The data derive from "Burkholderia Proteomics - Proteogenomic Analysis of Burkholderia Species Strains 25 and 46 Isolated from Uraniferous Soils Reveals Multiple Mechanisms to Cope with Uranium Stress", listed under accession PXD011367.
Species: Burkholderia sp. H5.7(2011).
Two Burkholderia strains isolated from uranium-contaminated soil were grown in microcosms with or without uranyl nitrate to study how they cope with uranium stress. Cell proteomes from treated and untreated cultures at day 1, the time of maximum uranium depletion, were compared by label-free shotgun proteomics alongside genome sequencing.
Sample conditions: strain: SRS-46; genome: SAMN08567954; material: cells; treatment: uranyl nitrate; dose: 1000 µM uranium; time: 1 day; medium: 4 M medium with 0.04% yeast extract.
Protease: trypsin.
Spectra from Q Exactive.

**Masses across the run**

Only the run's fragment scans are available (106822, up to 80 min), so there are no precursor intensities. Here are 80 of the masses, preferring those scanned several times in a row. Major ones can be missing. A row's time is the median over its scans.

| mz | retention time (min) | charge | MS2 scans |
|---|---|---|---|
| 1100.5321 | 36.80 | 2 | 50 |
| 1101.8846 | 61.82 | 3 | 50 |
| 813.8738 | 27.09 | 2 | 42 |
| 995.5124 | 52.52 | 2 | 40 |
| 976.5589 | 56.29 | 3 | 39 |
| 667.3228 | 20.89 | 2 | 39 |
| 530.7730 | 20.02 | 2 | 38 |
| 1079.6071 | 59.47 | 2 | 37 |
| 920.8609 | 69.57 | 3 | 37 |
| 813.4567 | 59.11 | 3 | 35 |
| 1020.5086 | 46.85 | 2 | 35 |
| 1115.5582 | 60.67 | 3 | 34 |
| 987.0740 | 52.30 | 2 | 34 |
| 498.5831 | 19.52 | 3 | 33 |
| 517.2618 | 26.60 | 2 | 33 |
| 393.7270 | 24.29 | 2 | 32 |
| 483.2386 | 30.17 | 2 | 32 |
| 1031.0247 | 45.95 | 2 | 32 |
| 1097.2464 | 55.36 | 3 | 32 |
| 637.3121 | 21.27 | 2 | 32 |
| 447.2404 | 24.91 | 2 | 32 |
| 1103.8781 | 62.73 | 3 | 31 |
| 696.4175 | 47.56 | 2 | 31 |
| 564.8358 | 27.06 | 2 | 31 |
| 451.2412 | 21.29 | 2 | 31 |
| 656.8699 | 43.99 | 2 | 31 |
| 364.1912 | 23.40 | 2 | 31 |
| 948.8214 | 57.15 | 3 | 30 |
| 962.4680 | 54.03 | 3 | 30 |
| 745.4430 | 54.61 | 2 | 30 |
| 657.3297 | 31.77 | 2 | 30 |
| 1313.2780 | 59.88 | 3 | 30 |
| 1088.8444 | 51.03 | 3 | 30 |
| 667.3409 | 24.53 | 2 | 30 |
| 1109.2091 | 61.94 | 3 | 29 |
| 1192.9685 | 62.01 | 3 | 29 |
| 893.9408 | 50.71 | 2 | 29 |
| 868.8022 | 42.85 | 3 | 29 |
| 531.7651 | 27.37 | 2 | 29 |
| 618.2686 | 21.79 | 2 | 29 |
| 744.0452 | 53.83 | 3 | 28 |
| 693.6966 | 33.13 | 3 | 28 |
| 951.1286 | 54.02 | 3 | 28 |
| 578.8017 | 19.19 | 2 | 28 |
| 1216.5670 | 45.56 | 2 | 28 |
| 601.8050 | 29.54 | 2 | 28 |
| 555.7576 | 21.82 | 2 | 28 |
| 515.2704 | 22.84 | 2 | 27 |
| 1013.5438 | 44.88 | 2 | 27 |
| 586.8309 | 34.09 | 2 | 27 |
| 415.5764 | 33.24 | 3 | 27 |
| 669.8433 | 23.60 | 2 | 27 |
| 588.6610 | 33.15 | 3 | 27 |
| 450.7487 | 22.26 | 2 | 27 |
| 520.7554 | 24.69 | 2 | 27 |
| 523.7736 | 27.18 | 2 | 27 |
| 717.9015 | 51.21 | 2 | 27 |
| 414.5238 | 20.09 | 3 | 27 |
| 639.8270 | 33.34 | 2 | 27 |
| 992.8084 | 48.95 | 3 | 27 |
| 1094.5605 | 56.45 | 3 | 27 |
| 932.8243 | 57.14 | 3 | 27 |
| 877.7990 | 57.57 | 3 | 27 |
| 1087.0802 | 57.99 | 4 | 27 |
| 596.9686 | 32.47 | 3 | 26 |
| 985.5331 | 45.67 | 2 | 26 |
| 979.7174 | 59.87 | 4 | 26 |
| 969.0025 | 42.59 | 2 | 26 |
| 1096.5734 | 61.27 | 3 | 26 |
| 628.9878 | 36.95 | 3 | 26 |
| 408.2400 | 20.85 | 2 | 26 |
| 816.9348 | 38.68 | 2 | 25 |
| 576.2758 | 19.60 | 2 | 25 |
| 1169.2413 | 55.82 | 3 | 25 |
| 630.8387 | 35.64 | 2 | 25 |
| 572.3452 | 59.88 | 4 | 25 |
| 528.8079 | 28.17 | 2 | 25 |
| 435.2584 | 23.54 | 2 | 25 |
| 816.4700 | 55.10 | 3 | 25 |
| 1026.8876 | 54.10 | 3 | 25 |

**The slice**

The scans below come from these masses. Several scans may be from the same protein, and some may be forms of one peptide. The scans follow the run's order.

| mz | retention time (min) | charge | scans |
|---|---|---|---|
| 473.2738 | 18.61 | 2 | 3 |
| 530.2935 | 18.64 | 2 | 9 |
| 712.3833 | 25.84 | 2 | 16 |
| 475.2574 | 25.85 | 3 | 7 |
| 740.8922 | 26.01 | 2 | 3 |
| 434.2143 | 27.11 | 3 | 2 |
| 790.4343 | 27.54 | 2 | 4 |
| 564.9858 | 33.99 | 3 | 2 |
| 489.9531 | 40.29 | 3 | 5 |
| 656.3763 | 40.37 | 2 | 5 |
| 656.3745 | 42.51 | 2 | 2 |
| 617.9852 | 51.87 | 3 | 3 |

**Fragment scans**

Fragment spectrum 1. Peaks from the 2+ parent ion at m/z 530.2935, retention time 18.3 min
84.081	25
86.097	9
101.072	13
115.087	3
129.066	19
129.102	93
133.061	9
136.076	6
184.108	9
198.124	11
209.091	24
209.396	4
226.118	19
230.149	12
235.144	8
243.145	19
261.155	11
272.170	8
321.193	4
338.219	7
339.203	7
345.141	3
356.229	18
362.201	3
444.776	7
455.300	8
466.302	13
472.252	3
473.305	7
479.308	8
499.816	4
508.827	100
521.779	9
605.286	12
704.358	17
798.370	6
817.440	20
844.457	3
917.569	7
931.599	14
Peptide: NKLVDQTKN (confident, 99%)
Source protein: Ketol-acid reductoisomerase (NADP(+)) (ilvC, A0A102RJE1, Burkholderia cepacia)
Fragment matches: y1 = 133.06 | y2 = 261.16 | y3 = 362.20 | y5 = 605.29 | y6 = 704.36 | y7 = 817.44 | b2 = 243.15 | b3 = 356.23 | b4 = 455.30 | y4-18 = 472.25 | b2-17 = 226.12 | b3-18 = 338.22 | b3-17 = 339.20 | p-17(2+) = 521.78 | internal-DQT = 345.14 | imm. K-17 = 84.08 | imm. L/I = 86.10 | imm. Q = 101.07

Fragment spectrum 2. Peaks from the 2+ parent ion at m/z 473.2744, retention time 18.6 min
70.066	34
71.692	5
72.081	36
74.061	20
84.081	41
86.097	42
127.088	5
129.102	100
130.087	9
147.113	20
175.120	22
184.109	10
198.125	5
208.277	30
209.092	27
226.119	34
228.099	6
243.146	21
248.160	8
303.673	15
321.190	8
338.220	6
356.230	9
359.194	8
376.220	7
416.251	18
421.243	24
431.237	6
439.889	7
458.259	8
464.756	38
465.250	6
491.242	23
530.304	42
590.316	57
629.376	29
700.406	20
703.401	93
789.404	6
Compared with scan 1, this peptide measures about 114.04 Da lighter. Recurring here: scan 1's b2 and b3. Shifted by that mass: scan 1's y2 to 147.11 (y1 here), y3 to 248.16 (y2 here), y5 to 491.24 (y4 here), y6 to 590.32 (y5 here), y7 to 703.40 (y6 here).
Peptide: NKLVDQTK (confident, 99%)
Source protein: Ketol-acid reductoisomerase (NADP(+)) (ilvC, A0A102RJE1, Burkholderia cepacia)
Fragment matches: y1 = 147.11 | y2 = 248.16 | y3 = 376.22 | y4 = 491.24 | y5 = 590.32 | y6 = 703.40 | y7(2+) = 416.25 | b2 = 243.15 | b3 = 356.23 | y1-18 = 129.10 | y1-17 = 130.09 | y3-17 = 359.19 | b2-17 = 226.12 | b3-18 = 338.22 | p-17(2+) = 464.76 | imm. V = 72.08 | imm. T = 74.06 | imm. K-17 = 84.08 | imm. L/I = 86.10

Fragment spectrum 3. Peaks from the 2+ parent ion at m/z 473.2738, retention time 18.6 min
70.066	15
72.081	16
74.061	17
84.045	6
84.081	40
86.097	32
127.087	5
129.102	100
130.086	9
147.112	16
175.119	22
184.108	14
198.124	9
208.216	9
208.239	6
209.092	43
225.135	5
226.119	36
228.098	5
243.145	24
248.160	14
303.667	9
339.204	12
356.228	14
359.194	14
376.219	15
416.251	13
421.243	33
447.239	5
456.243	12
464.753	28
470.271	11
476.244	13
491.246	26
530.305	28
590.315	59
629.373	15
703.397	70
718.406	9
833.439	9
Same precursor as scan 2 and at about the same time. The peaks in common include scan 2's b3, y1, y2, y3, y4, y5, y6 and y7(2+).
Peptide: NKLVDQTK (confident, 99%)
Source protein: Ketol-acid reductoisomerase (NADP(+)) (ilvC, A0A102RJE1, Burkholderia cepacia)
Fragment matches: y1 = 147.11 | y2 = 248.16 | y3 = 376.22 | y4 = 491.25 | y5 = 590.32 | y6 = 703.40 | y7(2+) = 416.25 | b2 = 243.15 | b3 = 356.23 | y1-18 = 129.10 | y1-17 = 130.09 | y3-17 = 359.19 | b2-18 = 225.14 | b2-17 = 226.12 | b3-17 = 339.20 | p-17(2+) = 464.75 | internal-LVDQ = 456.24 | imm. V = 72.08 | imm. T = 74.06 | imm. Q-17 = 84.05 | imm. K-17 = 84.08 | imm. L/I = 86.10

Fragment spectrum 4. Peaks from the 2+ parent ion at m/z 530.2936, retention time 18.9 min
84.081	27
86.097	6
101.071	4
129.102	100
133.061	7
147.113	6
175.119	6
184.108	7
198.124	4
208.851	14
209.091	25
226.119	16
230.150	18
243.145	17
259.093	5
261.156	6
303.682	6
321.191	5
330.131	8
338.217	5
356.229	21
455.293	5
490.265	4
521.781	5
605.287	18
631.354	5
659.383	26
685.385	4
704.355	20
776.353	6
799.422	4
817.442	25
The same precursor as scan 1. Shared peaks include that scan's b2, b3, b4, y1, y2, y5, y6 and y7.
Peptide: NKLVDQTKN (confident, 99%)
Source protein: Ketol-acid reductoisomerase (NADP(+)) (ilvC, A0A102RJE1, Burkholderia cepacia)
Fragment matches: y1 = 133.06 | y2 = 261.16 | y4 = 490.27 | y5 = 605.29 | y6 = 704.36 | y7 = 817.44 | b2 = 243.15 | b3 = 356.23 | b4 = 455.29 | b7 = 799.42 | b2-17 = 226.12 | b3-18 = 338.22 | p-17(2+) = 521.78 | imm. K-17 = 84.08 | imm. L/I = 86.10 | imm. Q = 101.07

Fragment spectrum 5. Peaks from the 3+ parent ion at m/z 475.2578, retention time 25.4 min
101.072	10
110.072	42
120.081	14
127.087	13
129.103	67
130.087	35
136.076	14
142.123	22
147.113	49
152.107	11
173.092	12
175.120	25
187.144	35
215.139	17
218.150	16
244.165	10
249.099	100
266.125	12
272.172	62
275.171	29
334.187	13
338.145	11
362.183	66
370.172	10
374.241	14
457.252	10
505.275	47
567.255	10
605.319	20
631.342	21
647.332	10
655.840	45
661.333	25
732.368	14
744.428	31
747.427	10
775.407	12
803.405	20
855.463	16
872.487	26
Peptide: LTAEHQIEQVGAK (confident, 99%)
Source protein: Ketol-acid reductoisomerase (NADP(+)) (ilvC, A0A102RJE1, Burkholderia cepacia)
Fragment matches: y1 = 147.11 | y2 = 218.15 | y3 = 275.17 | y4 = 374.24 | y6 = 631.34 | y7 = 744.43 | y8 = 872.49 | y9(2+) = 505.28 | y11(2+) = 605.32 | y12(2+) = 655.84 | b2 = 215.14 | y1-18 = 129.10 | y1-17 = 130.09 | y8-17 = 855.46 | y12-17(2+) = 647.33 | b7-18 = 775.41 | a2 = 187.14 | internal-TA = 173.09 | internal-HQ = 266.13 | internal-AEH = 338.15 | imm. Q = 101.07 | imm. H = 110.07

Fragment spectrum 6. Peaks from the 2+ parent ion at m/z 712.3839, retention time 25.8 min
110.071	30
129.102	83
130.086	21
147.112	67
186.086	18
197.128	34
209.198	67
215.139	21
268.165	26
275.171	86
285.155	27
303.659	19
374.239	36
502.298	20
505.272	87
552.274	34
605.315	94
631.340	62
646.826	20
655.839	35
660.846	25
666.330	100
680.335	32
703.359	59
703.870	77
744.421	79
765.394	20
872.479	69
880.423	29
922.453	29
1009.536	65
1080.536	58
The same neutral mass as scan 5, at another charge and at about the same time. The peaks in common include scan 5's y3, y4, y6, y7, y8, y9(2+), y11(2+) and y12(2+).
Peptide: LTAEHQIEQVGAK (confident, 99%)
Source protein: Ketol-acid reductoisomerase (NADP(+)) (ilvC, A0A102RJE1, Burkholderia cepacia)
Fragment matches: y1 = 147.11 | y3 = 275.17 | y4 = 374.24 | y5 = 502.30 | y6 = 631.34 | y7 = 744.42 | y8 = 872.48 | y9 = 1009.54 | y9(2+) = 505.27 | y11(2+) = 605.32 | y12(2+) = 655.84 | b2 = 215.14 | b5 = 552.27 | b6 = 680.34 | b8 = 922.45 | y1-18 = 129.10 | y1-17 = 130.09 | y12-18(2+) = 646.83 | b2-18 = 197.13 | b3-18 = 268.17 | p-17(2+) = 703.87 | internal-QVG = 285.16 | imm. H = 110.07

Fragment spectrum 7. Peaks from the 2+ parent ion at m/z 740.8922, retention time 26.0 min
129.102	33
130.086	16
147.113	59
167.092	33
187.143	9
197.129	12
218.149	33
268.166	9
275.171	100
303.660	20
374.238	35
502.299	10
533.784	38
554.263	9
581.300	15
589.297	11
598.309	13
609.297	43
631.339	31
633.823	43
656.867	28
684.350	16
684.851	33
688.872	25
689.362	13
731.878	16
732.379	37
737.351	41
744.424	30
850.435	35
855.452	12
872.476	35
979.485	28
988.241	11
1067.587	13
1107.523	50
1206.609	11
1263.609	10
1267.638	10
Peptide: no confident match

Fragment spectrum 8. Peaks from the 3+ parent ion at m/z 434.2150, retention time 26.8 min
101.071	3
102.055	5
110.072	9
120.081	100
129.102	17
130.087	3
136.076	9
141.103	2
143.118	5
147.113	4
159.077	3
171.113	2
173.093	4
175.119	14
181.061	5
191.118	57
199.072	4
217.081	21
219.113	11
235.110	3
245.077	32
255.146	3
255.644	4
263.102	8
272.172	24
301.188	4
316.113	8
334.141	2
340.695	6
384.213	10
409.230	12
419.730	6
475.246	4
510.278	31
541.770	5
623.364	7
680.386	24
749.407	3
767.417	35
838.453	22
Peptide: AFDEASGITHPR (confident, 99%)
Source protein: Metallo-beta-lactamase superfamily protein (DM43_954, A0AA89CA58, Burkholderia cepacia)
Fragment matches: y1 = 175.12 | y2 = 272.17 | y3 = 409.23 | y4 = 510.28 | y4(2+) = 255.64 | y5 = 623.36 | y6 = 680.39 | y6(2+) = 340.70 | y7 = 767.42 | y7(2+) = 384.21 | y8 = 838.45 | y8(2+) = 419.73 | y10(2+) = 541.77 | b2 = 219.11 | b3 = 334.14 | y2-17 = 255.15 | y7-18 = 749.41 | y9-18(2+) = 475.25 | a2 = 191.12 | internal-GI-28 = 143.12 | internal-AS = 159.08 | internal-GI = 171.11 | internal-DE-28 = 217.08 | internal-FD-28 = 235.11 | internal-DE = 245.08 | internal-FD = 263.10 | internal-DEA = 316.11 | imm. E = 102.06 | imm. H = 110.07 | imm. F = 120.08

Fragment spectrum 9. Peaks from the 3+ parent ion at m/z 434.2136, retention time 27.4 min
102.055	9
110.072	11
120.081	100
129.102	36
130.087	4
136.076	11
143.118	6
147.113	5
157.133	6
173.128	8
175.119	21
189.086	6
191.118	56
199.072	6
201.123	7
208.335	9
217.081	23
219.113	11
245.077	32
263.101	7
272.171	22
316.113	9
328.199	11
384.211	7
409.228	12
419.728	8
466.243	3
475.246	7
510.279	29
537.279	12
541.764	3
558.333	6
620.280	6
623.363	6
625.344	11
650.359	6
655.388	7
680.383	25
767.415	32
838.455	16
Same precursor as scan 8. The peaks in common include that scan's y4, y5, y6, y7, y7(2+), y8, y8(2+) and y10(2+).
Peptide: AFDEASGITHPR (confident, 99%)
Source protein: Metallo-beta-lactamase superfamily protein (DM43_954, A0AA89CA58, Burkholderia cepacia)
Fragment matches: y1 = 175.12 | y2 = 272.17 | y3 = 409.23 | y4 = 510.28 | y5 = 623.36 | y6 = 680.38 | y7 = 767.42 | y7(2+) = 384.21 | y8 = 838.46 | y8(2+) = 419.73 | y10(2+) = 541.76 | b2 = 219.11 | y9-18(2+) = 475.25 | a2 = 191.12 | internal-DE-28 = 217.08 | internal-DE = 245.08 | internal-FD = 263.10 | internal-DEA = 316.11 | imm. E = 102.06 | imm. H = 110.07 | imm. F = 120.08

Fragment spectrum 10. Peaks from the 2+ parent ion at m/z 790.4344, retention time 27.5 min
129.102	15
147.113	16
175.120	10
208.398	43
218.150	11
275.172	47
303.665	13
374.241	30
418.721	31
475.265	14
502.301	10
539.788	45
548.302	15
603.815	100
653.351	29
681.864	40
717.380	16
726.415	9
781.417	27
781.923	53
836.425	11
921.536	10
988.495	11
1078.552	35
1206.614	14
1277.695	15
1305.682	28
Against scan 6, this peptide measures about 156.10 Da heavier. Shared peaks include that scan's y1, y3, y4 and y5. Moved by the same mass: scan 6's b6 to 836.43 (b7 here), b8 to 1078.55 (b9 here).
Peptide: RLTAEHQIEQVGAK (confident, 99%)
Source protein: Ketol-acid reductoisomerase (NADP(+)) (ilvC, A0A102RJE1, Burkholderia cepacia)
Fragment matches: y1 = 147.11 | y2 = 218.15 | y3 = 275.17 | y4 = 374.24 | y5 = 502.30 | b7 = 836.43 | b7(2+) = 418.72 | b8(2+) = 475.27 | b9 = 1078.55 | b9(2+) = 539.79 | b10 = 1206.61 | b10(2+) = 603.82 | b11 = 1305.68 | b11(2+) = 653.35 | b12(2+) = 681.86 | b13(2+) = 717.38 | y1-18 = 129.10 | y7-18 = 726.42 | a11 = 1277.70 | p-18(2+) = 781.42 | p-17(2+) = 781.92

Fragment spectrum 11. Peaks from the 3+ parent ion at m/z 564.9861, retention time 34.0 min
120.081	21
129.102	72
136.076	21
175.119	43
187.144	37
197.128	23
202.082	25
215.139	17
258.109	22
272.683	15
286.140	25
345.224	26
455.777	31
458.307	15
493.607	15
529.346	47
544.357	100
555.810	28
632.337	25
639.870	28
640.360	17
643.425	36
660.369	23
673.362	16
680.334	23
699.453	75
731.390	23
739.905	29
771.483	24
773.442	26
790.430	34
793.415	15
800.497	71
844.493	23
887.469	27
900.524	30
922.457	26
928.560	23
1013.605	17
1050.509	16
Compared with scan 6, this peptide measures about 269.18 Da heavier. The peaks in common include scan 6's b2, b6 and b8. Moved by the same mass: that scan's y3 to 544.36 (y5 here), y4 to 643.43 (y6 here), y5 to 771.48 (y7 here), y6 to 900.52 (y8 here), y7 to 1013.61 (y9 here).
Peptide: LTAEHQIEQVGAKLR (confident, 99%)
Source protein: Ketol-acid reductoisomerase (NADP(+)) (ilvC, A0A102RJE1, Burkholderia cepacia)
Fragment matches: y1 = 175.12 | y5 = 544.36 | y5(2+) = 272.68 | y6 = 643.43 | y7 = 771.48 | y8 = 900.52 | y9 = 1013.61 | y11(2+) = 639.87 | y13(2+) = 739.91 | y13(3+) = 493.61 | y14(2+) = 790.43 | b2 = 215.14 | b6 = 680.33 | b7 = 793.42 | b8 = 922.46 | b9 = 1050.51 | y13-17(2+) = 731.39 | b2-18 = 197.13 | a2 = 187.14 | internal-EQ = 258.11
Likely co-fragmented peptide: SNQTGIAIGLR (2+, m/z 565.32): b2 = 202.08 | y3 = 345.22 | y4 = 458.31 | y5 = 529.35 | y7 = 699.45 | y8 = 800.50 | y9 = 928.56

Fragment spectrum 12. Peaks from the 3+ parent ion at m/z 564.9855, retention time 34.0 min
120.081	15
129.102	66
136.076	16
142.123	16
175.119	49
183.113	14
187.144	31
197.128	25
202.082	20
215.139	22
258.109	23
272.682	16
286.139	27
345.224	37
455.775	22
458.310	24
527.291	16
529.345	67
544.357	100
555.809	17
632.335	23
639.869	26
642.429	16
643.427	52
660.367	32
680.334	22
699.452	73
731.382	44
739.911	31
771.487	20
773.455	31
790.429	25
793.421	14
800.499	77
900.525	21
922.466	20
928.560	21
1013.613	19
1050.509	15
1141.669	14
The same precursor as scan 11 and at about the same time. The peaks in common include that scan's y5(2+), y6, y7, y8, y9, y11(2+), y13(2+) and y14(2+).
Peptide: LTAEHQIEQVGAKLR (confident, 99%)
Source protein: Ketol-acid reductoisomerase (NADP(+)) (ilvC, A0A102RJE1, Burkholderia cepacia)
Fragment matches: y1 = 175.12 | y5 = 544.36 | y5(2+) = 272.68 | y6 = 643.43 | y7 = 771.49 | y8 = 900.53 | y9 = 1013.61 | y10 = 1141.67 | y11(2+) = 639.87 | y13(2+) = 739.91 | y14(2+) = 790.43 | y14(3+) = 527.29 | b2 = 215.14 | b6 = 680.33 | b7 = 793.42 | b8 = 922.47 | b9 = 1050.51 | b2-18 = 197.13 | a2 = 187.14 | internal-EQ = 258.11
Likely co-fragmented peptide: SNQTGIAIGLR (2+, m/z 565.32): b2 = 202.08 | y3 = 345.22 | y4 = 458.31 | y5 = 529.35 | y6 = 642.43 | y7 = 699.45 | y8 = 800.50 | y9 = 928.56

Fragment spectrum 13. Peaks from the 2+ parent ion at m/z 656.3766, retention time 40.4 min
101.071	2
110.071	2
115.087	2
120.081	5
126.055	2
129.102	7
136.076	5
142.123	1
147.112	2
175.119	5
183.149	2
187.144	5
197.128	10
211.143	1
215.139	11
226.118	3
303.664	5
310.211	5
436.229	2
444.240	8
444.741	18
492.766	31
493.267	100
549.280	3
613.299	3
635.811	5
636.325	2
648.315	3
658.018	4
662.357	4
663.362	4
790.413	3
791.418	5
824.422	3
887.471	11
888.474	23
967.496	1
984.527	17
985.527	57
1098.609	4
Peptide: LTIPPQLGYGPR (confident, 99%)
Source protein: Peptidyl-prolyl cis-trans isomerase (WL73_22390, A0A107EQH8, Burkholderia ubonensis)
Fragment matches: y1 = 175.12 | y5 = 549.28 | y6 = 662.36 | y7 = 790.41 | y8 = 887.47 | y8(2+) = 444.24 | y9 = 984.53 | y9(2+) = 492.77 | b2 = 215.14 | y9-17 = 967.50 | b2-18 = 197.13 | b3-18 = 310.21 | a2 = 187.14 | imm. Q = 101.07 | imm. Y = 136.08

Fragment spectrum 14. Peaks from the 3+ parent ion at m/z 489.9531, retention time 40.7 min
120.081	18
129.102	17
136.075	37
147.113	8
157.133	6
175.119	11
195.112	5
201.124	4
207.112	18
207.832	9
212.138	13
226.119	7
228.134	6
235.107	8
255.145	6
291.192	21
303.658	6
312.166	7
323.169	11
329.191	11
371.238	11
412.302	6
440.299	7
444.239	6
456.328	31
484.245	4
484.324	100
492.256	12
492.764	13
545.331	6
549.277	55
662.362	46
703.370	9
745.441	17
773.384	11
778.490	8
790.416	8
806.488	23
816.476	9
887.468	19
Against scan 13, this peptide measures about 156.10 Da heavier. Shared peaks include scan 13's y1, y5, y6, y7, y8, y8(2+) and y9(2+). Shifted by that mass: that scan's b2 to 371.24 (b3 here).
Peptide: RLTIPPQLGYGPR (confident, 99%)
Source protein: Peptidyl-prolyl cis-trans isomerase (WL73_22390, A0A107EQH8, Burkholderia ubonensis)
Fragment matches: y1 = 175.12 | y3 = 329.19 | y4 = 492.26 | y5 = 549.28 | y6 = 662.36 | y7 = 790.42 | y8 = 887.47 | y8(2+) = 444.24 | y9(2+) = 492.76 | b3 = 371.24 | b4 = 484.32 | b5(2+) = 291.19 | b7 = 806.49 | y2-17 = 255.15 | y3-17 = 312.17 | y6-17(2+) = 323.17 | a4 = 456.33 | a7 = 778.49 | internal-PP = 195.11 | internal-PQ = 226.12 | imm. Y = 136.08

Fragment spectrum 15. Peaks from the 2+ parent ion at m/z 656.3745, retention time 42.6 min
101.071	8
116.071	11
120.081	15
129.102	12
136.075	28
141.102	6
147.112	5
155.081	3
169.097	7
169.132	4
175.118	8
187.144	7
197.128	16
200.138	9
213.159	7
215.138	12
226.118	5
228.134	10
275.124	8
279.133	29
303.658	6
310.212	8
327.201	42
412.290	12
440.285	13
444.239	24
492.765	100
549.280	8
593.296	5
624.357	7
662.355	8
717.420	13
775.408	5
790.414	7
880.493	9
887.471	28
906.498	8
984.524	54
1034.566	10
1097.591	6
The same precursor as scan 13, but 2 min later. The peaks in common include scan 13's y1, y5, y6, y7, y8, y8(2+), y9 and y9(2+).
Peptide: LTIPPQLGYGPR (confident, 99%)
Source protein: Peptidyl-prolyl cis-trans isomerase (WL73_22390, A0A107EQH8, Burkholderia ubonensis)
Fragment matches: y1 = 175.12 | y5 = 549.28 | y6 = 662.36 | y7 = 790.41 | y8 = 887.47 | y8(2+) = 444.24 | y9 = 984.52 | y9(2+) = 492.77 | b2 = 215.14 | b2-18 = 197.13 | b3-18 = 310.21 | a2 = 187.14 | internal-GP = 155.08 | internal-PQ = 226.12 | imm. Q = 101.07 | imm. Y = 136.08

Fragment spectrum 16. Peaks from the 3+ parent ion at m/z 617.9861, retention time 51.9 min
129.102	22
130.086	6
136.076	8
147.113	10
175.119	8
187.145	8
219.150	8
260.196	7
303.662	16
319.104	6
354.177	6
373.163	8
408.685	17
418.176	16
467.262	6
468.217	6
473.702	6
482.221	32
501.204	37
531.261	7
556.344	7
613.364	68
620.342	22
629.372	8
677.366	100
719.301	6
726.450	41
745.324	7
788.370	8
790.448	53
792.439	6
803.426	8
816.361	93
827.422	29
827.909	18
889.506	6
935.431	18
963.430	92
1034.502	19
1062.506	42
Peptide: DRNDPFAFVLGGGM[Oxidation]VIK (confident, 99%)
Source protein: Peptidyl-prolyl cis-trans isomerase (WL73_22390, A0A107EQH8, Burkholderia ubonensis)
Fragment matches: y1 = 147.11 | y2 = 260.20 | y6 = 620.34 | y7 = 677.37 | y8 = 790.45 | b4 = 501.20 | b6 = 745.32 | b6(2+) = 373.16 | b7 = 816.36 | b7(2+) = 408.69 | b8 = 963.43 | b8(2+) = 482.22 | b9 = 1062.51 | y1-18 = 129.10 | y1-17 = 130.09 | y6-64 = 556.34 | y7-64 = 613.36 | y8-64 = 726.45 | b8-17(2+) = 473.70 | b15-17(2+) = 788.37 | a8 = 935.43 | a9 = 1034.50 | internal-GGGM[Oxidation] = 319.10

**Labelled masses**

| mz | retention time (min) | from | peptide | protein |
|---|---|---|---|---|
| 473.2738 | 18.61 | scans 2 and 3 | NKLVDQTK | ilvC |
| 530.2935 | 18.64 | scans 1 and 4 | NKLVDQTKN | ilvC |
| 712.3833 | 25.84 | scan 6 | LTAEHQIEQVGAK | ilvC |
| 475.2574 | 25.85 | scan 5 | LTAEHQIEQVGAK | ilvC |
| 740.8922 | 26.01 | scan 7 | unknown | - |
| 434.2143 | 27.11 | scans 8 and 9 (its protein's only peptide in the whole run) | AFDEASGITHPR | Metallo-beta-lactamase superfamily protein (A0AA89CA58) (rests on one peptide) |
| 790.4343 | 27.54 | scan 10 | RLTAEHQIEQVGAK | ilvC |
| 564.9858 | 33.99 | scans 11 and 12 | LTAEHQIEQVGAKLR | ilvC |
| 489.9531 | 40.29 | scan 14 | RLTIPPQLGYGPR | Peptidyl-prolyl cis-trans isomerase (A0A107EQH8) |
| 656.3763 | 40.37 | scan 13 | LTIPPQLGYGPR | Peptidyl-prolyl cis-trans isomerase (A0A107EQH8) |
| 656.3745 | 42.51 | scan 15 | LTIPPQLGYGPR | Peptidyl-prolyl cis-trans isomerase (A0A107EQH8) |
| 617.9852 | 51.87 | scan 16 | DRNDPFAFVLGGGM[Oxidation]VIK | Peptidyl-prolyl cis-trans isomerase (A0A107EQH8) |

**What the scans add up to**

- Scans 1, 2, 3, 4, 5, 6, 10, 11 and 12: 5 peptides of Ketol-acid reductoisomerase (NADP(+)) (ilvC, A0A102RJE1, Burkholderia cepacia). These scans cover residues 306-321 and 330-338 of its 338 residues.
- Scans 13, 14, 15 and 16: 3 peptides of Peptidyl-prolyl cis-trans isomerase (WL73_22390, A0A107EQH8, Burkholderia ubonensis). These scans cover residues 48-64 and 80-92 of its 113 residues.